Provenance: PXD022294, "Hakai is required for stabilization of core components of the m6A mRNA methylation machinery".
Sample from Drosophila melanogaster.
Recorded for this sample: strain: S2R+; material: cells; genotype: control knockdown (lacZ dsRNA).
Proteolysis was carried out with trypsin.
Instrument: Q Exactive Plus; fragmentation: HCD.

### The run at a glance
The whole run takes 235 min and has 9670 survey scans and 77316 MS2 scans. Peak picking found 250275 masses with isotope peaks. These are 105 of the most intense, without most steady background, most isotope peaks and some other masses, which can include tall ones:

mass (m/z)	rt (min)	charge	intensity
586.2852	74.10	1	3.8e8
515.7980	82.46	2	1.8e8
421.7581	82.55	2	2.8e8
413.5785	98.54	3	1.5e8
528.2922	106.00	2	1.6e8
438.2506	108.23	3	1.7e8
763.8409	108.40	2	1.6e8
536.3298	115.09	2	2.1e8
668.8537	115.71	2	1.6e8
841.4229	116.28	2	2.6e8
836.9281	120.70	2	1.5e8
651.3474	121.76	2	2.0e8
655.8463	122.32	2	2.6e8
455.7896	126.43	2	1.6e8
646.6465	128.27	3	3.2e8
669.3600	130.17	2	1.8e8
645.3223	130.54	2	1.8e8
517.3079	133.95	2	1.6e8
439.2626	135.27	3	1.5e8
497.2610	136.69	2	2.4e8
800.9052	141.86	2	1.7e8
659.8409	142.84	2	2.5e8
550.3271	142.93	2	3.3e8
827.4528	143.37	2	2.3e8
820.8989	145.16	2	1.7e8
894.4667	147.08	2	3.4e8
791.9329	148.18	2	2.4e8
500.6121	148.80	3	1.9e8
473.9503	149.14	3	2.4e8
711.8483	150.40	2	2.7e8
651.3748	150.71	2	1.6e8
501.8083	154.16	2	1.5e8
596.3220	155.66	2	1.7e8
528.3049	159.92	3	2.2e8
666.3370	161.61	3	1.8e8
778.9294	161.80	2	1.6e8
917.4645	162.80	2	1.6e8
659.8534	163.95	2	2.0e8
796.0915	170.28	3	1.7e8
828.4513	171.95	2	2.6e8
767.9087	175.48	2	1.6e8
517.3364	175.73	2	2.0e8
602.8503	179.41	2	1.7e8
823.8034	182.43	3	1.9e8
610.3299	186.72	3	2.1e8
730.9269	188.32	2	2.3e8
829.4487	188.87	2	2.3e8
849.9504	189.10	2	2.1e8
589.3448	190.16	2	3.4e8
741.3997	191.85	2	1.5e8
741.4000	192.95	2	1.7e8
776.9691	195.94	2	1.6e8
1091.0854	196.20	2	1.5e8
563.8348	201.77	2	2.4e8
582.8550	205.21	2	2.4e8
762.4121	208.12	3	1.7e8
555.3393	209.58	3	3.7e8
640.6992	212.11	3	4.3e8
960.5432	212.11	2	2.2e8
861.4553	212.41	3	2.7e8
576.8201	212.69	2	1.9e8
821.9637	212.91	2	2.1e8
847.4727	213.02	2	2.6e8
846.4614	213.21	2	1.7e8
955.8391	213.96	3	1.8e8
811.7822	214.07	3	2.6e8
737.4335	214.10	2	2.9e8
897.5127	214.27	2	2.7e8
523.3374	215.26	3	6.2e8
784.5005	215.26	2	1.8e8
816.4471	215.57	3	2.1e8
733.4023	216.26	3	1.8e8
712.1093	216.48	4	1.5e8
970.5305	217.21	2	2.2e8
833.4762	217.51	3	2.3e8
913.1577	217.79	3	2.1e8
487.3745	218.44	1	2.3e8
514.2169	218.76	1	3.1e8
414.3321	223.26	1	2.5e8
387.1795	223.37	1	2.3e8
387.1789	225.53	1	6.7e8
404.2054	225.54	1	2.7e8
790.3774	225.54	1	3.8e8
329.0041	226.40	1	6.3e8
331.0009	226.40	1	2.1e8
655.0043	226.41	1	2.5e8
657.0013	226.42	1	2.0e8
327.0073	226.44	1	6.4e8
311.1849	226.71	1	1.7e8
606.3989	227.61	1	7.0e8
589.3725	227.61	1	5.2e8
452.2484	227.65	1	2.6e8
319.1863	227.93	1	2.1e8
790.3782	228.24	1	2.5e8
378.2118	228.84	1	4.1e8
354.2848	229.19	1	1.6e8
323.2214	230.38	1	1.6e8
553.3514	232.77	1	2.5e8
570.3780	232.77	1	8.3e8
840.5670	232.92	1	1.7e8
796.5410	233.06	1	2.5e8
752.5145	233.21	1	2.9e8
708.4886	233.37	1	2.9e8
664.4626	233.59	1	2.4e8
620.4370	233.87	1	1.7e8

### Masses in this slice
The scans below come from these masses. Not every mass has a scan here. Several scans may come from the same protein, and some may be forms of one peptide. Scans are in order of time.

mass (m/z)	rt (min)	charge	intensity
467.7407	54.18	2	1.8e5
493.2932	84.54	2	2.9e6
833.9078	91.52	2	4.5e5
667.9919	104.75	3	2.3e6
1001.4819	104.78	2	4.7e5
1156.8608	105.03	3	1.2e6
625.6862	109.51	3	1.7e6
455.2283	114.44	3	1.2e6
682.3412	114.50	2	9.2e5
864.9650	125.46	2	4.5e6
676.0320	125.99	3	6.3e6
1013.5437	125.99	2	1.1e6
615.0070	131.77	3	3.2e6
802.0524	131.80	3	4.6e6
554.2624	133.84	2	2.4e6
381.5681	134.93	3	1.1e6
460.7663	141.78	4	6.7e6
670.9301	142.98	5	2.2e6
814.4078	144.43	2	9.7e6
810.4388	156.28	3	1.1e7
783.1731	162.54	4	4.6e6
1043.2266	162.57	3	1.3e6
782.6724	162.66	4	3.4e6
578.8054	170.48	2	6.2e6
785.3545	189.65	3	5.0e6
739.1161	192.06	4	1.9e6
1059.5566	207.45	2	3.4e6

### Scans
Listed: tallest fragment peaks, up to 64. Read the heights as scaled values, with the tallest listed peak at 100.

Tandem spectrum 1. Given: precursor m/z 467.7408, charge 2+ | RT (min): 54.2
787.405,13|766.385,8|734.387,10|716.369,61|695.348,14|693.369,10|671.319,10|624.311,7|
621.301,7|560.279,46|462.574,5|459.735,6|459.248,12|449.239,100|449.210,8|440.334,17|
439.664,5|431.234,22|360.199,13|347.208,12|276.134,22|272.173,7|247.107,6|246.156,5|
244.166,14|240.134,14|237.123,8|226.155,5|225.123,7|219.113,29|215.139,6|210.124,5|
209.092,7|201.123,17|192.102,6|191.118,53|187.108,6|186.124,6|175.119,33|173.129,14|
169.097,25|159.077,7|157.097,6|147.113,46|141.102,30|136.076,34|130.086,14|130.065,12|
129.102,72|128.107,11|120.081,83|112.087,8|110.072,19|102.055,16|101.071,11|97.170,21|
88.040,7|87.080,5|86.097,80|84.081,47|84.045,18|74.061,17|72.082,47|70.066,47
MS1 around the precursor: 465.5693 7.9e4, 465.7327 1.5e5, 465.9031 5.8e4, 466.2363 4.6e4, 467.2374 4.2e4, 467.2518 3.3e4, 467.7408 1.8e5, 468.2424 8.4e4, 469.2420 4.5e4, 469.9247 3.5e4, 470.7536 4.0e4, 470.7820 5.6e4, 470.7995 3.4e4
Top hit: FAGVEAGGAR (confidence 0.99)
Source protein: Protein daughter of sevenless (dos, Q9VZZ9)
Fragment assignments:
mz,ion
175.119,y1
246.156,y2
360.199,y4
431.234,y5
560.279,y6
716.369,y8
787.405,y9
219.113,b2
276.134,b3
671.319,b8-18
191.118,a2
72.082,imm V
84.045,imm E-18
102.055,imm E
112.087,imm R-17
120.081,imm F

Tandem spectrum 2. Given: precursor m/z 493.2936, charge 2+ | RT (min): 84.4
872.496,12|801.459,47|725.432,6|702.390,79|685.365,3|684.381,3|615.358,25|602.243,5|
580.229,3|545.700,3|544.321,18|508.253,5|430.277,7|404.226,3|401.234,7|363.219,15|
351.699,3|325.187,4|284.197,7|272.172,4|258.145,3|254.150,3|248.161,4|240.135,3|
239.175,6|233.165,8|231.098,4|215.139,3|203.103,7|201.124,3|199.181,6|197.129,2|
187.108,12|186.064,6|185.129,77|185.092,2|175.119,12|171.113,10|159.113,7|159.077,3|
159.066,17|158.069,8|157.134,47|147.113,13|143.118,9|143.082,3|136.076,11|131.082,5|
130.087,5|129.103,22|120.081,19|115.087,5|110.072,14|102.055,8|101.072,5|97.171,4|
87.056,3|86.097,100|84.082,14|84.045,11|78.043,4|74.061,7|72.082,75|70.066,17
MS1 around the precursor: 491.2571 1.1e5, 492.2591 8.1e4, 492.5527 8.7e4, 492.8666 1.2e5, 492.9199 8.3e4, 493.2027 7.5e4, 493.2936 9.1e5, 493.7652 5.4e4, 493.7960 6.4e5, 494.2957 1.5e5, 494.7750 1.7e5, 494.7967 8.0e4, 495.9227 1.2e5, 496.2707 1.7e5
Top hit: LAVSANGVVR (confidence 0.99)
Source protein: Protein daughter of sevenless (dos, Q9VZZ9)
Fragment assignments:
mz,ion
175.119,y1
430.277,y4
544.321,y5
615.358,y6
702.390,y7
351.699,y7(2+)
801.459,y8
401.234,y8(2+)
872.496,y9
185.129,b2
284.197,b3
684.381,y7-18
685.365,y7-17
157.134,a2
131.082,SA-28 internal
143.118,AV-28 internal
159.077,SA internal
159.113,VS-28 internal
171.113,AV internal
187.108,VS internal
240.135,AVS-18 internal
258.145,AVS internal
72.082,imm V
86.097,imm L/I
87.056,imm N

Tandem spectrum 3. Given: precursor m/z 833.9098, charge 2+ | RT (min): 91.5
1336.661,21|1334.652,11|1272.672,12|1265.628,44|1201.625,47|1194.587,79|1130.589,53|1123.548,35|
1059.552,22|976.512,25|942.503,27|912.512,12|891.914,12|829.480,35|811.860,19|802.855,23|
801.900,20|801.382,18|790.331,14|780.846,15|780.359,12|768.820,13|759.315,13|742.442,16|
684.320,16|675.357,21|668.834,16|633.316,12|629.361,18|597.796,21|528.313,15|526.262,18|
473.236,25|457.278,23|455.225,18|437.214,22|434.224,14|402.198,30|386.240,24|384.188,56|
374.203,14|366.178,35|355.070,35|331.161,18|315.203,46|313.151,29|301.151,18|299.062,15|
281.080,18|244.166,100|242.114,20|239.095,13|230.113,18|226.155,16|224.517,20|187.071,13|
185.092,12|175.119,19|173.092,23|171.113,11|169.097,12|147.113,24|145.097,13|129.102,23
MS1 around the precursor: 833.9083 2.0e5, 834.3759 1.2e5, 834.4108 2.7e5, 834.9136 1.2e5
Top hit: TASAAAAM[Oxidation]M[Oxidation]SLTAAAAPK (confidence 0.99)
Source protein: Protein daughter of sevenless (dos, Q9VZZ9)
Fragment assignments:
mz,ion
147.113,y1
244.166,y2
315.203,y3
386.240,y4
457.278,y5
528.313,y6
629.361,y7
742.442,y8
829.480,y9
976.512,y10
1123.548,y11
1194.587,y12
597.796,y12(2+)
1265.628,y13
633.316,y13(2+)
1336.661,y14
668.834,y14(2+)
173.092,b2
331.161,b4
402.198,b5
473.236,b6
129.102,y1-18
226.155,y2-18
912.512,y10-64
1059.552,y11-64
1130.589,y12-64
1201.625,y13-64
242.114,b3-18
313.151,b4-18
384.188,b5-18
455.225,b6-18
526.262,b7-18
145.097,a2
374.203,a5
169.097,AP internal
230.113,ASA internal
301.151,ASAA internal

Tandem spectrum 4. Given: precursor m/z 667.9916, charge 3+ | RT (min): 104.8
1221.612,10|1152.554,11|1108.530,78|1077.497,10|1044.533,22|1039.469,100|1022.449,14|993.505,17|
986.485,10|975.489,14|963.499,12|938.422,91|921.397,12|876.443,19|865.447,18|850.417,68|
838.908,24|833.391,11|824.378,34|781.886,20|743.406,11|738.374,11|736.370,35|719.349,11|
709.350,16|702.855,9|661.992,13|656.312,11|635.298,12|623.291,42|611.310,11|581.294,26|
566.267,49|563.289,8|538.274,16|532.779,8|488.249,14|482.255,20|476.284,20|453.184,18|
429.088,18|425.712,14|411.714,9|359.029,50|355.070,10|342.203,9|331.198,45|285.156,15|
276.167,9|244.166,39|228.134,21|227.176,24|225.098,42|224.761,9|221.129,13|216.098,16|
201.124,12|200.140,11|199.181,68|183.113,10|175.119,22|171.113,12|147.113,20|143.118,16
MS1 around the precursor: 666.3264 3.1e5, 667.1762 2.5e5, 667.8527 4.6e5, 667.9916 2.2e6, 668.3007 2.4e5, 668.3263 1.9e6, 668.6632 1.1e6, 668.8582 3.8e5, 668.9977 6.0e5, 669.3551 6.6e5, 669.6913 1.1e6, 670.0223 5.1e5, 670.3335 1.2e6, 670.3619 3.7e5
Top hit: SHNNIGLNLTNDQSYSPK (confidence 0.99)
Source protein: Protein daughter of sevenless (dos, Q9VZZ9)
Fragment assignments:
mz,ion
147.113,y1
244.166,y2
331.198,y3
581.294,y5
709.350,y6
824.378,y7
938.422,y8
1039.469,y9
1152.554,y10
225.098,b2
453.184,b4
566.267,b5
623.291,b6
736.370,b7
850.417,b8
425.712,b8(2+)
963.499,b9
482.255,b9(2+)
532.779,b10(2+)
921.397,y8-17
1022.449,y9-17
719.349,b7-17
833.391,b8-17
538.274,a5
661.992,precursor-18(3+)
143.118,IG-28 internal
171.113,IG internal
200.140,NI-28 internal
216.098,TN internal
228.134,NI internal
285.156,NIG internal

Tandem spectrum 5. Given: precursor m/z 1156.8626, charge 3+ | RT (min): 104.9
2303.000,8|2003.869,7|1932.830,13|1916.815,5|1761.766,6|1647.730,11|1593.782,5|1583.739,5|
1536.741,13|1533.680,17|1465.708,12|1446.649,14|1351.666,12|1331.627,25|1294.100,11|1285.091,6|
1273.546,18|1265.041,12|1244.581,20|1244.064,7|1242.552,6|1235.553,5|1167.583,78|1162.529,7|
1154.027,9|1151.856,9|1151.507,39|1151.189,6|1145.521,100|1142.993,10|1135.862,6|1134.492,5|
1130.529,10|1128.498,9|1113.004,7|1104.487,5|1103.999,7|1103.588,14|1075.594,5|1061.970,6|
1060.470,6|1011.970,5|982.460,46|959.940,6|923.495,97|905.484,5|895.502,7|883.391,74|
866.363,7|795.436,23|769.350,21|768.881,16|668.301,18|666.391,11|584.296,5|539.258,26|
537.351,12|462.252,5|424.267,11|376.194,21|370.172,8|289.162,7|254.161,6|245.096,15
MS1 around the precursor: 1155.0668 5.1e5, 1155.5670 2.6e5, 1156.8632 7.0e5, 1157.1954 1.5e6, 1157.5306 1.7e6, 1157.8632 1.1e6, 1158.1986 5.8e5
Top hit: RPAVIEEQPM[Oxidation]PSNAGNNNSDSVYVNTEYSNR (confidence 0.99)
Source protein: Protein daughter of sevenless (dos, Q9VZZ9)
Fragment assignments:
mz,ion
289.162,y2
376.194,y3
539.258,y4
668.301,y5
769.350,y6
883.391,y7
982.460,y8
1145.521,y9
1244.581,y10
1331.627,y11
1446.649,y12
1533.680,y13
1647.730,y14
1761.766,y15
1932.830,y17
2003.869,y18
1151.507,y21(2+)
1273.546,y23(2+)
254.161,b2
424.267,b4
537.351,b5
666.391,b6
795.436,b7
923.495,b8
462.252,b8(2+)
1167.583,b10
584.296,b10(2+)
1351.666,b12
1465.708,b13
1536.741,b14
768.881,b14(2+)
1593.782,b15
1011.970,b19(2+)
1113.004,b21(2+)
1162.529,b22(2+)
1244.064,b23(2+)
866.363,y7-17
1128.498,y9-17
1142.993,y21-17(2+)
1265.041,y23-17(2+)
905.484,b8-18
1103.588,b10-64
959.940,b18-17(2+)
1060.470,b20-18(2+)
1103.999,b21-18(2+)
1104.487,b21-17(2+)
1154.027,b22-17(2+)
1235.553,b23-17(2+)
1285.091,b24-17(2+)
895.502,a8
1151.189,precursor-17(3+)
245.096,PM[Oxidation] internal
370.172,PSNA internal

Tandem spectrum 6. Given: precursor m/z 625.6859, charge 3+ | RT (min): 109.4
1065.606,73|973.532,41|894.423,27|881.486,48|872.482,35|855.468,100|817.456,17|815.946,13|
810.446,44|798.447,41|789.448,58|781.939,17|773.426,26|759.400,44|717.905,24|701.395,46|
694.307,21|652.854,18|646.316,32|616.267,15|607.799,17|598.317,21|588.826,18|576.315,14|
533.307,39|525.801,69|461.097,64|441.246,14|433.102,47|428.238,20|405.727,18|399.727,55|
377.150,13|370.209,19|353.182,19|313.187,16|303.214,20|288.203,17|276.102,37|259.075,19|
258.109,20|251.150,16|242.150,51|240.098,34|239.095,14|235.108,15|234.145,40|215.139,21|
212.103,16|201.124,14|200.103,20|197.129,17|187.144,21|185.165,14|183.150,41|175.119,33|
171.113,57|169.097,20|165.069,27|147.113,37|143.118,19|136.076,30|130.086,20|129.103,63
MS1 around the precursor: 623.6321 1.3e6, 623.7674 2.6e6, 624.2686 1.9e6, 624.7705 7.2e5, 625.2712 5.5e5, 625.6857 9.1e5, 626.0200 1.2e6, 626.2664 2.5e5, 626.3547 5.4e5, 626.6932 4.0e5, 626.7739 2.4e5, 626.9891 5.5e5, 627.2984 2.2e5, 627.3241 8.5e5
Top hit: LGAAQLQQPIGPPSVDRK (confidence 0.99)
Source protein: Protein daughter of sevenless (dos, Q9VZZ9)
Fragment assignments:
mz,ion
147.113,y1
303.214,y2
701.395,y6
798.447,y7
399.727,y7(2+)
855.468,y8
428.238,y8(2+)
1065.606,y10
533.307,y10(2+)
717.905,y13(2+)
781.939,y14(2+)
817.456,y15(2+)
881.486,y17(2+)
171.113,b2
242.150,b3
313.187,b4
441.246,b5
810.446,b8
129.103,y1-18
130.086,y1-17
588.826,y11-17(2+)
652.854,y12-17(2+)
773.426,y14-17(2+)
872.482,y17-18(2+)
143.118,a2
200.103,AQ internal
370.209,QLQ internal
Further peaks fit a co-eluting peptide: M[Oxidation]QTLINDIER (2+, m/z 624.82): y1 175.119, b2 276.102, b3 377.150, y5 646.316, y6 759.400, y8 973.532

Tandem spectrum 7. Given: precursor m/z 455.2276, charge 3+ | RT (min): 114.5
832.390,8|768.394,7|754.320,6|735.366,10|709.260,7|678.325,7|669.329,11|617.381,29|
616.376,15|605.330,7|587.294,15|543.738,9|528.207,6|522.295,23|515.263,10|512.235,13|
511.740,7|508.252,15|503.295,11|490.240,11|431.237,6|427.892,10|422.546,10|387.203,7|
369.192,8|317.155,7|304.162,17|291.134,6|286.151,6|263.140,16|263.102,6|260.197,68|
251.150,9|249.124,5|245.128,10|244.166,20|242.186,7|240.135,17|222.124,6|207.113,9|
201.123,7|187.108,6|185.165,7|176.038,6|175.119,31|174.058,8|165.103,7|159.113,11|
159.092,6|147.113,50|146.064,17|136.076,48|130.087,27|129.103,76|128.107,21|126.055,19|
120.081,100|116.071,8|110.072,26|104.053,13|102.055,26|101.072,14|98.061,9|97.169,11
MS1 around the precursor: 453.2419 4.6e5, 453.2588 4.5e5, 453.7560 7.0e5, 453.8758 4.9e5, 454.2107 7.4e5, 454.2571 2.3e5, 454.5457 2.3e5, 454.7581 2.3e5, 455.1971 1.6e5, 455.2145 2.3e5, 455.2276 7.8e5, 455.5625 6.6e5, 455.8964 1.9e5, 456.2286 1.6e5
Top hit: QKFQYM[Oxidation]FDIK (confidence 0.90)
Source protein: Protein daughter of sevenless (dos, Q9VZZ9)
Fragment assignments:
mz,ion
147.113,y1
260.197,y2
522.295,y4
669.329,y5
832.390,y6
129.103,y1-18
130.087,y1-17
242.186,y2-18
605.330,y5-64
768.394,y6-64
240.135,b2-17
387.203,b3-17
515.263,b4-17
678.325,b5-17
543.738,b8-18(2+)
101.072,a1
104.053,imm M
120.081,imm F
136.076,imm Y

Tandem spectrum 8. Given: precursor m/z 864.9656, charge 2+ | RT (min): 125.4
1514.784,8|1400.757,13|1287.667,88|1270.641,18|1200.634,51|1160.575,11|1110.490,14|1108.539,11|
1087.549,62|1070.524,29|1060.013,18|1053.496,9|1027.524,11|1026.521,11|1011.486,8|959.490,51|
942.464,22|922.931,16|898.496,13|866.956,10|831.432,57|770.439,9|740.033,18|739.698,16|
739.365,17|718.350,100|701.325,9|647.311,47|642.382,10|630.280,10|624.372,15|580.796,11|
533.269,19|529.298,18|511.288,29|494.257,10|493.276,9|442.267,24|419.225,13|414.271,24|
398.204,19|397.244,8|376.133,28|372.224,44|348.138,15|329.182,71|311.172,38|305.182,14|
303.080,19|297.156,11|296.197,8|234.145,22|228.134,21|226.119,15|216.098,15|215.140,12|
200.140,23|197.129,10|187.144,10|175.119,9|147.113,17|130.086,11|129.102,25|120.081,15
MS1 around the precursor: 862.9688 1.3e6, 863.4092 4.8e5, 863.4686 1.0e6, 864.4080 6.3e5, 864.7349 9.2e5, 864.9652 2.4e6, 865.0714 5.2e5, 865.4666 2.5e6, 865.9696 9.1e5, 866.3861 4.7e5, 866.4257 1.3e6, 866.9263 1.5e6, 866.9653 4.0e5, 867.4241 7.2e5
Top hit: ITNLSLQQLANNNASK (confidence 0.99)
Source protein: Protein daughter of sevenless (dos, Q9VZZ9)
Fragment assignments:
mz,ion
147.113,y1
234.145,y2
305.182,y3
419.225,y4
533.269,y5
647.311,y6
718.350,y7
831.432,y8
959.490,y9
1087.549,y10
1200.634,y11
1287.667,y12
1400.757,y13
1514.784,y14
215.140,b2
329.182,b3
442.267,b4
529.298,b5
642.382,b6
770.439,b7
898.496,b8
129.102,y1-18
130.086,y1-17
630.280,y6-17
701.325,y7-17
942.464,y9-17
1070.524,y10-17
1270.641,y12-17
197.129,b2-18
311.172,b3-18
511.288,b5-18
624.372,b6-18
187.144,a2
414.271,a4
200.140,NL-28 internal
216.098,TN internal
228.134,NL internal

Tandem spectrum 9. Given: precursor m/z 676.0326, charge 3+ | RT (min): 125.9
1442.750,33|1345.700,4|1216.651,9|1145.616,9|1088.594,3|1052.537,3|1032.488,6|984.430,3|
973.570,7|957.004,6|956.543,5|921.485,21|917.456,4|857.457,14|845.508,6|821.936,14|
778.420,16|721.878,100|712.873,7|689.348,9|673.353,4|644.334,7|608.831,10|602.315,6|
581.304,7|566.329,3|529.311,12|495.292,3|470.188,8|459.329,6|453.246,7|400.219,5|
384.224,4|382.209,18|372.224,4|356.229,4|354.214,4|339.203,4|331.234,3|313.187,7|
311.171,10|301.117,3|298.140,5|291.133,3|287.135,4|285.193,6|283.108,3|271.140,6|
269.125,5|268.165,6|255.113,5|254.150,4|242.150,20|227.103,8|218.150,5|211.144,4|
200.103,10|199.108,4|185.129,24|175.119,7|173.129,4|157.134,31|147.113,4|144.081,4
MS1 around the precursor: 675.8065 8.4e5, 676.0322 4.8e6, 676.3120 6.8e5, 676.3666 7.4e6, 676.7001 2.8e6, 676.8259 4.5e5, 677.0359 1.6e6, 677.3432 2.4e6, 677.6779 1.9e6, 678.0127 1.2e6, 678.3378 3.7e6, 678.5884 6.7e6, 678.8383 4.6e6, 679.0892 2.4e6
Top hit: LAGAASLPEAGDQGTLDKLAK (confidence 0.99)
Source protein: Protein daughter of sevenless (dos, Q9VZZ9)
Fragment assignments:
mz,ion
147.113,y1
218.150,y2
331.234,y3
459.329,y4
845.508,y8
973.570,y9
1088.594,y10
1145.616,y11
1216.651,y12
608.831,y12(2+)
1345.700,y13
673.353,y13(2+)
1442.750,y14
721.878,y14(2+)
778.420,y15(2+)
821.936,y16(2+)
857.457,y17(2+)
921.485,y19(2+)
957.004,y20(2+)
185.129,b2
242.150,b3
313.187,b4
384.224,b5
956.543,y9-17
712.873,y14-18(2+)
453.246,b6-18
566.329,b7-18
157.134,a2
285.193,a4
356.229,a5
199.108,PE-28 internal
200.103,AGA internal
211.144,LP internal
227.103,PE internal
269.125,QGT-18 internal
271.140,AGAA internal
287.135,QGT internal
298.140,PEA internal
400.219,QGTL internal
470.188,PEAGD internal

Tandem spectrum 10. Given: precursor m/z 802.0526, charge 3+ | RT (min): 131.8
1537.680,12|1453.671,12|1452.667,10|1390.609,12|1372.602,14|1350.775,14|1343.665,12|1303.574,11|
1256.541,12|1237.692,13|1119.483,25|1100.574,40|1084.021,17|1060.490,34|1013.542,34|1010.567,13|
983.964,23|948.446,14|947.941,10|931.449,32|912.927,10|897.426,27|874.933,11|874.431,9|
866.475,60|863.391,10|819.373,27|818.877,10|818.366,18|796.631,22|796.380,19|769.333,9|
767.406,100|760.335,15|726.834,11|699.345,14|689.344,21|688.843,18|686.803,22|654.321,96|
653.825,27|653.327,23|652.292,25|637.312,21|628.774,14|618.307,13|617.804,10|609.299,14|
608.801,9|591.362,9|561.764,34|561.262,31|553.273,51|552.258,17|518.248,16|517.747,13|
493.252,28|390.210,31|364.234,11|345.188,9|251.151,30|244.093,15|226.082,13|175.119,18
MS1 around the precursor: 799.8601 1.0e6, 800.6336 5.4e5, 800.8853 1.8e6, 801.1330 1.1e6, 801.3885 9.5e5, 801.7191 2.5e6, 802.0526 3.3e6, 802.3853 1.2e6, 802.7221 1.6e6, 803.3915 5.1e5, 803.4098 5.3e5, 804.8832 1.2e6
Top hit: STRPSDSSIENESFVLTYSQR selected as M+1 (confidence 0.99)
Source protein: Protein daughter of sevenless (dos, Q9VZZ9)
Fragment assignments:
mz,ion
175.119,y1
390.210,y3
553.273,y4
654.321,y5
767.406,y6
866.475,y7
1013.542,y8
1100.574,y9
1343.665,y11
345.188,b3
818.366,b8
931.449,b9
1060.490,b10
1303.574,b12
652.292,b12(2+)
1390.609,b13
1537.680,b14
818.877,b15(2+)
1372.602,b13-18
686.803,b13-18(2+)
760.335,b14-18(2+)
226.082,EN-18 internal
244.093,EN internal
819.373,b15(2+) 13C

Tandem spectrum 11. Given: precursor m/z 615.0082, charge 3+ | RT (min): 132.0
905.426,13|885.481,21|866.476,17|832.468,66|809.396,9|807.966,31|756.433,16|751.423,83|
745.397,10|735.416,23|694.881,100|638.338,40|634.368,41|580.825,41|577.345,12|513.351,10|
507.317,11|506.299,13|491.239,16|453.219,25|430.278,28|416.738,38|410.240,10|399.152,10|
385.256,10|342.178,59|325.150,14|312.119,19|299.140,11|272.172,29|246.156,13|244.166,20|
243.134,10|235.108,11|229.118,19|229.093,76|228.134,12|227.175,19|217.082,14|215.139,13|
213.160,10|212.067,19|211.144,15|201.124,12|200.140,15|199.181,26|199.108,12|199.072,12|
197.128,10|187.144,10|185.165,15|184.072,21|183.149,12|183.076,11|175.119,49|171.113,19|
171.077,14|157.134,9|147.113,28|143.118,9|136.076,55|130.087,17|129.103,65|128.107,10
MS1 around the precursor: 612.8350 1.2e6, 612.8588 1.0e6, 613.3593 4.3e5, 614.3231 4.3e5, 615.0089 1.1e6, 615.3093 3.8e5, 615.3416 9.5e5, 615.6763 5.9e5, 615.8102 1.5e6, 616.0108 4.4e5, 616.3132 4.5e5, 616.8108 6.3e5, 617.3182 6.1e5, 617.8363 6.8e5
Top hit: NNLILDFKENEKIPR (confidence 0.99)
Source protein: Protein daughter of sevenless (dos, Q9VZZ9)
Fragment assignments:
mz,ion
175.119,y1
272.172,y2
385.256,y3
513.351,y4
756.433,y6
885.481,y7
580.825,y9(2+)
638.338,y10(2+)
694.881,y11(2+)
751.423,y12(2+)
807.966,y13(2+)
229.093,b2
342.178,b3
212.067,b2-17
325.150,b3-17

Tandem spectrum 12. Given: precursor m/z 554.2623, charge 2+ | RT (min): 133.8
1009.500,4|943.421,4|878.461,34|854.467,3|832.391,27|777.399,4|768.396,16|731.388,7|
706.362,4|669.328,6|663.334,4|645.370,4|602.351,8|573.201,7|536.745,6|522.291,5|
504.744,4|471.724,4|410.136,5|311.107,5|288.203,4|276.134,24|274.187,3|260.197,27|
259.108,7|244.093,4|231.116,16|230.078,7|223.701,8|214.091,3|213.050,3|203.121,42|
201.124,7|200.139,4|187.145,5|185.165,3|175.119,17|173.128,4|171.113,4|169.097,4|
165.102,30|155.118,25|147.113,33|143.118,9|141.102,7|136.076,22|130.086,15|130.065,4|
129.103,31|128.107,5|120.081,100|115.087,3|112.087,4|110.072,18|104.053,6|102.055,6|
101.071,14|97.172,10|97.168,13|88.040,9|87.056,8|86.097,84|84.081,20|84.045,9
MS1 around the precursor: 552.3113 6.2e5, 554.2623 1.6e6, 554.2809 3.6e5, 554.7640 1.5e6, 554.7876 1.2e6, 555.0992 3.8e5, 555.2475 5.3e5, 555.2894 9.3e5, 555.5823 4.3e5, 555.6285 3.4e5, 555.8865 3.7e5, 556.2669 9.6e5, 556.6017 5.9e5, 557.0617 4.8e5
Compared with scan 7, the neutral mass is about 256.15 Da lighter. Shared peaks include scan 7's y1, y2, y4, y5 and y6.
Top hit: FQYM[Oxidation]FDIK (confidence 0.99)
Source protein: Protein daughter of sevenless (dos, Q9VZZ9)
Fragment assignments:
mz,ion
147.113,y1
260.197,y2
522.291,y4
669.328,y5
832.391,y6
276.134,b2
129.103,y1-18
130.086,y1-17
768.396,y6-64
943.421,y7-17
471.724,y7-18(2+)
259.108,b2-17
311.107,YM[Oxidation] internal
410.136,M[Oxidation]FD internal
573.201,YM[Oxidation]FD internal
84.045,imm Q-17
84.081,imm K-17
86.097,imm L/I
88.040,imm D
101.071,imm Q
104.053,imm M
120.081,imm F
136.076,imm Y
Further peaks fit a co-eluting peptide: VMFEVQDLK (2+, m/z 554.79): b2 231.116, y5 602.351, y6 731.388, y7 878.461, y8 1009.500

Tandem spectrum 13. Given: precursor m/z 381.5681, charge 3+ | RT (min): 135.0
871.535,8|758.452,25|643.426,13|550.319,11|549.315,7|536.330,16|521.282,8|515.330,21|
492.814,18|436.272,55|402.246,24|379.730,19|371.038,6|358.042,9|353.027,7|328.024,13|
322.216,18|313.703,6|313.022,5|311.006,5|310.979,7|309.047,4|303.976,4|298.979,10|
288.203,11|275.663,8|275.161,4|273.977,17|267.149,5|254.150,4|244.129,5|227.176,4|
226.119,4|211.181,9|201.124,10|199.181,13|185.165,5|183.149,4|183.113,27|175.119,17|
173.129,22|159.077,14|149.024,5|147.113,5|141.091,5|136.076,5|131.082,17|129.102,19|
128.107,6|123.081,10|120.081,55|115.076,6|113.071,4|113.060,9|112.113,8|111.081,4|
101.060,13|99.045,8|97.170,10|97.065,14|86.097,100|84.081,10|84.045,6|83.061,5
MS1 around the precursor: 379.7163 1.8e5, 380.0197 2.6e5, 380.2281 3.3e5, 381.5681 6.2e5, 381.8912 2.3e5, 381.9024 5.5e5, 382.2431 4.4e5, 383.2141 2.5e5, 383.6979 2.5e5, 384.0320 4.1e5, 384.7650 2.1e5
Top hit: ASILDKLNIR (confidence 0.99)
Source protein: Actin-histidine N-methyltransferase (Setd3, Q9W3U1)
Fragment assignments:
mz,ion
175.119,y1
288.203,y2
402.246,y3
515.330,y4
643.426,y5
322.216,y5(2+)
758.452,y6
379.730,y6(2+)
871.535,y7
436.272,y7(2+)
492.814,y8(2+)
536.330,y9(2+)
159.077,b2
313.703,y5-17(2+)
254.150,b3-18
131.082,a2
173.129,SI-28 internal
183.113,SI-18 internal
199.181,IL-28 internal
201.124,SI internal
227.176,IL internal
244.129,DK internal
84.081,imm K-17
86.097,imm L/I

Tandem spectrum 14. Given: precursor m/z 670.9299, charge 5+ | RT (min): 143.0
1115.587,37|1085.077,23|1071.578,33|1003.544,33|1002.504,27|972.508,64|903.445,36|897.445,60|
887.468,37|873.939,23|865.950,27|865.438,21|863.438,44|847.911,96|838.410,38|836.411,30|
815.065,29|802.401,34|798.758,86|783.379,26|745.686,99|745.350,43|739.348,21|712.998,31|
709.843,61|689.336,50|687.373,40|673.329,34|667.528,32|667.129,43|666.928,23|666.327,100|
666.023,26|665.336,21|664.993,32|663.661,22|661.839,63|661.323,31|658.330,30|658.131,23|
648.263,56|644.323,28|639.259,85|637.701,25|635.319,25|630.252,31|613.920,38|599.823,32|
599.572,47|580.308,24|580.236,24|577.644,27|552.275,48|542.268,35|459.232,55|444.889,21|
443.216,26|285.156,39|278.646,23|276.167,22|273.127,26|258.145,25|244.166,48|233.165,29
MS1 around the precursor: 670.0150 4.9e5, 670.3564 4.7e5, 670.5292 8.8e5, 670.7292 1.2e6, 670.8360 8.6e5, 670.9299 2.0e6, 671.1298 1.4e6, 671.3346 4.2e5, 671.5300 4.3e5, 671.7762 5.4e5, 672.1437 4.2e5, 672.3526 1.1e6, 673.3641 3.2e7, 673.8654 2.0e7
Top hit: RSSGAPLSM[Oxidation]VLPHETDVHSPAAANAFFHETR selected as M+2 (confidence 0.90)
Source protein: Protein daughter of sevenless (dos, Q9VZZ9)
Fragment assignments:
mz,ion
276.167,y2
542.268,y4
689.336,y5
836.411,y6
666.327,y12(2+)
709.843,y13(2+)
552.275,y15(3+)
712.998,y19(3+)
745.350,y20(3+)
459.232,b5
278.646,b6(2+)
1002.504,b10
1115.587,b11
847.911,b16(2+)
897.445,b17(2+)
644.323,b18(3+)
673.329,b19(3+)
838.410,b25(3+)
443.216,b9-18(2+)
666.928,precursor-18(5+)
667.129,precursor-17(5+)
580.236,PHETD internal
745.686,y20(3+) 13C

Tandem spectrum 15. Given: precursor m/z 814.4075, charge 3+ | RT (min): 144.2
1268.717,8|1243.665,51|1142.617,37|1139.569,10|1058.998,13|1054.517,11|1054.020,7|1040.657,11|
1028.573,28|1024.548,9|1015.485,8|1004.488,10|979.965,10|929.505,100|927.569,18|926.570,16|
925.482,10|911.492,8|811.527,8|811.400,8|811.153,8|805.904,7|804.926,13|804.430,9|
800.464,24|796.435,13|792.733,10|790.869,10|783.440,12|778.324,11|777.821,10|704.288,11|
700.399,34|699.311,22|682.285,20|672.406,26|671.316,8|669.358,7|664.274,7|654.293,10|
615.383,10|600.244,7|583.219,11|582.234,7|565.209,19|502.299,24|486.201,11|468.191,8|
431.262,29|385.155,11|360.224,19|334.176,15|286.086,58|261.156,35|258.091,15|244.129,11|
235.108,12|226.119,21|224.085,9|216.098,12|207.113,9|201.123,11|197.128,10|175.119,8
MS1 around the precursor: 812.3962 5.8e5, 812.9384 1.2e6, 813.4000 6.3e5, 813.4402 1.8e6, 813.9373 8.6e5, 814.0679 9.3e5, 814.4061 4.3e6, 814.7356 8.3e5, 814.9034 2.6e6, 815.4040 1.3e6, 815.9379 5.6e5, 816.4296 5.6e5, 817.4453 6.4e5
Top hit: no reliable match

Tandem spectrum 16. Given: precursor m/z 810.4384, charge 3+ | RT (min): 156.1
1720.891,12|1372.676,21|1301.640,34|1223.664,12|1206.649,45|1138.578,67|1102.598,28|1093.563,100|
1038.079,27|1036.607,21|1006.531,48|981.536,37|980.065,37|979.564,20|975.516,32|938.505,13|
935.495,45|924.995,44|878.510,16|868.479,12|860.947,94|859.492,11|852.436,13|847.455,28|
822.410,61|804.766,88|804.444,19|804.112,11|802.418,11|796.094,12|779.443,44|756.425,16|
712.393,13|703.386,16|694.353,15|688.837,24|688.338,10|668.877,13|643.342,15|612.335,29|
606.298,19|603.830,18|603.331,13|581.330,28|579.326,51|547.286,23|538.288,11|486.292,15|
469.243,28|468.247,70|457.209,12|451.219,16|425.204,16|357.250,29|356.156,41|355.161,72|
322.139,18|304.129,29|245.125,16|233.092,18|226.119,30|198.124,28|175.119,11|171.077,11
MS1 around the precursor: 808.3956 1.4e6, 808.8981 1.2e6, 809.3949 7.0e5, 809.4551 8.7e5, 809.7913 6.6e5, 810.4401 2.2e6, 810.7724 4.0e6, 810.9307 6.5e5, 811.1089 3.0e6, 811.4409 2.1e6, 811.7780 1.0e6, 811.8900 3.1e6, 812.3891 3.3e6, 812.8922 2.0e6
Top hit: VFHHPFQLKEREPIVM[Oxidation]HIR (confidence 0.20) or ELAGPAQKLAQRISTM[Oxidation]GFPLER (confidence 0.10)
More than one peptide fits the precursor and some of the fragments.
Fragment assignments, taking the likeliest candidate:
mz,ion
175.119,y1
712.393,y11(2+)
1006.531,b8
703.386,y11-18(2+)
804.444,precursor-18(3+)
804.766,precursor-17(3+)

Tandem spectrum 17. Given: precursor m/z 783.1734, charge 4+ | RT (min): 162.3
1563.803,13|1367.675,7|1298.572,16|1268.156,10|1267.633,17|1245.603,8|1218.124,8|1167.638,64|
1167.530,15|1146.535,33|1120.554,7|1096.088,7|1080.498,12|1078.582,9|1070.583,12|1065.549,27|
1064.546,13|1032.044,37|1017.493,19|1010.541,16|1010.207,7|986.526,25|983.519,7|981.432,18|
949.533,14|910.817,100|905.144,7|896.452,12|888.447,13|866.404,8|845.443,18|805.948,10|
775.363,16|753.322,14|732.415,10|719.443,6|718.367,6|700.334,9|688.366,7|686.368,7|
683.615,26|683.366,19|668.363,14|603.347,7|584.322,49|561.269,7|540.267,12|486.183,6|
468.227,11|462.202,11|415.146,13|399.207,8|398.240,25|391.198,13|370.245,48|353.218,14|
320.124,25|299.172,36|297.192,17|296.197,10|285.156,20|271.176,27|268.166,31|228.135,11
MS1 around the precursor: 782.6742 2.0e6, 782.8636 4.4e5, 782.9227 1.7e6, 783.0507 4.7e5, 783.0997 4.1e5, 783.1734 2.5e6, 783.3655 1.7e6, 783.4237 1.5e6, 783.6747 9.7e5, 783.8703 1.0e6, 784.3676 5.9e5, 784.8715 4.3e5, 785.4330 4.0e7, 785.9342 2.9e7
Top hit: VAGGLPVVEDKPPEEFPAKPPVGVDQLTNK selected as M+2 (confidence 0.99)
Source protein: Protein daughter of sevenless (dos, Q9VZZ9)
Fragment assignments:
mz,ion
603.347,y5
718.367,y6
1070.583,y10
1167.638,y11
584.322,y11(2+)
732.415,y14(2+)
805.948,y15(2+)
983.519,y18(2+)
1032.044,y19(2+)
688.366,y19(3+)
1096.088,y20(2+)
1218.124,y22(2+)
845.443,y23(3+)
910.817,y25(3+)
986.526,y28(3+)
1010.207,y29(3+)
228.135,b3
285.156,b4
398.240,b5
686.368,b14-17(2+)
370.245,a5
268.166,GLP internal
296.197,PVV internal
297.192,PAK internal
299.172,AGGL internal
353.218,PVGV internal
540.267,PVVED internal
668.363,PVVEDK internal
1010.541,y29(3+) 13C

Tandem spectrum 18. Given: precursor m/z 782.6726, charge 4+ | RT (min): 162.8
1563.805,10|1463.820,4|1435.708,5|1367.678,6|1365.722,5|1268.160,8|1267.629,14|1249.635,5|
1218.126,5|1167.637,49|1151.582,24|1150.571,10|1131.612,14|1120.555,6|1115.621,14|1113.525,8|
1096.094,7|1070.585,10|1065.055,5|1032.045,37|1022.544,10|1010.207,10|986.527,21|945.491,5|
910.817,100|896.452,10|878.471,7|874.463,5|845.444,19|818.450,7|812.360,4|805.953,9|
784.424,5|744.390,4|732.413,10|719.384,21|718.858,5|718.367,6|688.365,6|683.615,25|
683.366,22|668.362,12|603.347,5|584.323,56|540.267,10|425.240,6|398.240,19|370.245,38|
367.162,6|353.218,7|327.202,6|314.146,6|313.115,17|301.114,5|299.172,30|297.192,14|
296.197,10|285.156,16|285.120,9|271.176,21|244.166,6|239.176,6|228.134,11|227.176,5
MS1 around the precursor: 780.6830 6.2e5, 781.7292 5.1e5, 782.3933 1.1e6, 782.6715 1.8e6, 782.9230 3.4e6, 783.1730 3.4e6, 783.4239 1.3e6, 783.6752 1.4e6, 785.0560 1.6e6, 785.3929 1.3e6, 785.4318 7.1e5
Top hit: VAGGLPVVEDKPPEEFPAKPPVGVDQLTNK (confidence 0.99)
Source protein: Protein daughter of sevenless (dos, Q9VZZ9)
Fragment assignments:
mz,ion
603.347,y5
718.367,y6
874.463,y8
1070.585,y10
1167.637,y11
584.323,y11(2+)
1463.820,y14
732.413,y14(2+)
805.953,y15(2+)
1032.045,y19(2+)
688.365,y19(3+)
1096.094,y20(2+)
1218.126,y22(2+)
845.444,y23(3+)
878.471,y24(3+)
1365.722,y25(2+)
910.817,y25(3+)
986.527,y28(3+)
1010.207,y29(3+)
228.134,b3
285.156,b4
398.240,b5
370.245,a5
296.197,PVV internal
297.192,PAK internal
299.172,AGGL internal
353.218,PVGV internal
425.240,PVVE internal
540.267,PVVED internal
668.362,PVVEDK internal

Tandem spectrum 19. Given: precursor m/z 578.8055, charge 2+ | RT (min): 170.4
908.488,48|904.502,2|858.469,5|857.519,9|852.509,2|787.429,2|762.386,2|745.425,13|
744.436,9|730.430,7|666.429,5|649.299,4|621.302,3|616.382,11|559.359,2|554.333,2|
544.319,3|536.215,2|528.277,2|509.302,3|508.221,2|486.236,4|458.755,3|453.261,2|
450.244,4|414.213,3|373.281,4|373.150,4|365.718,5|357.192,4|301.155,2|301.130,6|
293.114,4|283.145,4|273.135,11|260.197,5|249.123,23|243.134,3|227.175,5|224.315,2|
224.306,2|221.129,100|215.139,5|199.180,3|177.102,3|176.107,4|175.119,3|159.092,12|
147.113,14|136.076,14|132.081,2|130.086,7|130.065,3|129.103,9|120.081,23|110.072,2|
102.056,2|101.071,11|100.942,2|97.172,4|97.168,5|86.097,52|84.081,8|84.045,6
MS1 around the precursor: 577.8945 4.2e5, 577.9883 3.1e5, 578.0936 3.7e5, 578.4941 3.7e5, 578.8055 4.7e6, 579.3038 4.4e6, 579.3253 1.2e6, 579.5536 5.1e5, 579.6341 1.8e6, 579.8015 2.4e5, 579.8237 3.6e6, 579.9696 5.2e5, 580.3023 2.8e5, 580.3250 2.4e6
Top hit: TFYEGWLIK (confidence 0.99)
Source protein: Protein daughter of sevenless (dos, Q9VZZ9)
Fragment assignments:
mz,ion
147.113,y1
260.197,y2
373.281,y3
559.359,y4
616.382,y5
745.425,y6
908.488,y7
528.277,y8(2+)
249.123,b2
129.103,y1-18
130.086,y1-17
221.129,a2
199.180,LI-28 internal
227.175,LI internal
293.114,YE internal
357.192,GWL internal
373.150,EGW internal
486.236,EGWL internal
536.215,YEGW internal
84.045,imm E-18
84.081,imm K-17
86.097,imm L/I
102.056,imm E
120.081,imm F
136.076,imm Y
159.092,imm W

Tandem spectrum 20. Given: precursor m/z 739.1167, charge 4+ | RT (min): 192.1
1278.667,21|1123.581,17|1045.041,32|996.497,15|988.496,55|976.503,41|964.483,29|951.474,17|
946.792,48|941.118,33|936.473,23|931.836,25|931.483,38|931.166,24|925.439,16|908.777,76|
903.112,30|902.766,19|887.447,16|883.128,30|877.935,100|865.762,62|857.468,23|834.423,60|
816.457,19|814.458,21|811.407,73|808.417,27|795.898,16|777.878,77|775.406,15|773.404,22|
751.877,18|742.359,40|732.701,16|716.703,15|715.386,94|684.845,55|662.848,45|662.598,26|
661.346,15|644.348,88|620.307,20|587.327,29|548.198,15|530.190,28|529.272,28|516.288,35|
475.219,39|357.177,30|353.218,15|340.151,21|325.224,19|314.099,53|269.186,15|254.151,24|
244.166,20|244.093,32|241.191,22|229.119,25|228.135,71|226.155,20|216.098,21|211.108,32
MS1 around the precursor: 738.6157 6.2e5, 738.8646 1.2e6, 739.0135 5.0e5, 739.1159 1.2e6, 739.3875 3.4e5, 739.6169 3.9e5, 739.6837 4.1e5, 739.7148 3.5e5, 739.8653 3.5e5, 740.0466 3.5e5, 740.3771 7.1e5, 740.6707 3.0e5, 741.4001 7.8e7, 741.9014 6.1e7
Top hit: not identified

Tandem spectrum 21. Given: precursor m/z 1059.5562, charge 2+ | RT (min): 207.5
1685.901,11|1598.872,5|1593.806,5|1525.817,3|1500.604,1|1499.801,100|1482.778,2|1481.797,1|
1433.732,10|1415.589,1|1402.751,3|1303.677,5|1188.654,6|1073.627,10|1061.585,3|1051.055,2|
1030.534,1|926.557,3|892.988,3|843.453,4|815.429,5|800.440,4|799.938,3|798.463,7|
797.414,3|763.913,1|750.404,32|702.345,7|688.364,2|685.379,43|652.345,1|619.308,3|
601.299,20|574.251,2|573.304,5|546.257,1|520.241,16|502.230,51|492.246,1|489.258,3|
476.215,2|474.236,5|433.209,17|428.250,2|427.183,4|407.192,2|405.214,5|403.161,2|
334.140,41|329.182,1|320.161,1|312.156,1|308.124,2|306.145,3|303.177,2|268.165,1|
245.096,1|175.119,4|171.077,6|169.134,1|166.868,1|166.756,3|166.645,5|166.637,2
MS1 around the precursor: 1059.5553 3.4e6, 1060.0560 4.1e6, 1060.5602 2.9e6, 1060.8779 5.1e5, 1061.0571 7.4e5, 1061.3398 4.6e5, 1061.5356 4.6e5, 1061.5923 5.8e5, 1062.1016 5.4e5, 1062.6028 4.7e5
Top hit: none found

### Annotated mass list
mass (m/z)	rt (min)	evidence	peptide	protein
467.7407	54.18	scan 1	FAGVEAGGAR	dos
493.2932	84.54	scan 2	LAVSANGVVR	dos
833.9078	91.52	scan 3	TASAAAAM[Oxidation]M[Oxidation]SLTAAAAPK	dos
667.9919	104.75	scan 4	SHNNIGLNLTNDQSYSPK	dos
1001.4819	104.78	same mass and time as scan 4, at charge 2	SHNNIGLNLTNDQSYSPK	dos
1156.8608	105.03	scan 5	RPAVIEEQPM[Oxidation]PSNAGNNNSDSVYVNTEYSNR	dos
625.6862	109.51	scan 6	LGAAQLQQPIGPPSVDRK	dos
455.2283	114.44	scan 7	QKFQYM[Oxidation]FDIK	dos
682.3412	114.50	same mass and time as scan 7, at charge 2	QKFQYM[Oxidation]FDIK	dos
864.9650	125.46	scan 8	ITNLSLQQLANNNASK	dos
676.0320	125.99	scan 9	LAGAASLPEAGDQGTLDKLAK	dos
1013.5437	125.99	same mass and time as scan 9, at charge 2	LAGAASLPEAGDQGTLDKLAK	dos
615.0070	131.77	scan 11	NNLILDFKENEKIPR	dos
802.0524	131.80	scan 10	STRPSDSSIENESFVLTYSQR selected as M+1	dos
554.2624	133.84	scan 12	FQYM[Oxidation]FDIK	dos
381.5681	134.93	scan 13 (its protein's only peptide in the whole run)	ASILDKLNIR	Setd3 (rests on one peptide)
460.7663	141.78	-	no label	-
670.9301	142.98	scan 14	RSSGAPLSM[Oxidation]VLPHETDVHSPAAANAFFHETR selected as M+2	dos
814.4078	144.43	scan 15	no label	-
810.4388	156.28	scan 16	VFHHPFQLKEREPIVM[Oxidation]HIR (only a guess)	-
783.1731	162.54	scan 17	VAGGLPVVEDKPPEEFPAKPPVGVDQLTNK selected as M+2	dos
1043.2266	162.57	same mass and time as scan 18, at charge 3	VAGGLPVVEDKPPEEFPAKPPVGVDQLTNK	dos
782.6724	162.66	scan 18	VAGGLPVVEDKPPEEFPAKPPVGVDQLTNK	dos
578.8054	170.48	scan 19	TFYEGWLIK	dos
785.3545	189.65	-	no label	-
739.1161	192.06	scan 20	no label	-
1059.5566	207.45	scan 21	no label	-

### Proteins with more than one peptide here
- Scans 1, 2, 3, 4, 5, 6, 7, 8, 9, 10, 11, 12, 14, 17, 18 and 19: 15 peptides of Protein daughter of sevenless (dos, Q9VZZ9). These scans cover residues 4-12, 76-85, 180-210, 270-279, 363-396, 426-446, 467-487, 493-507, 650-697, 717-747, 771-788 and 836-845 of its 878 residues.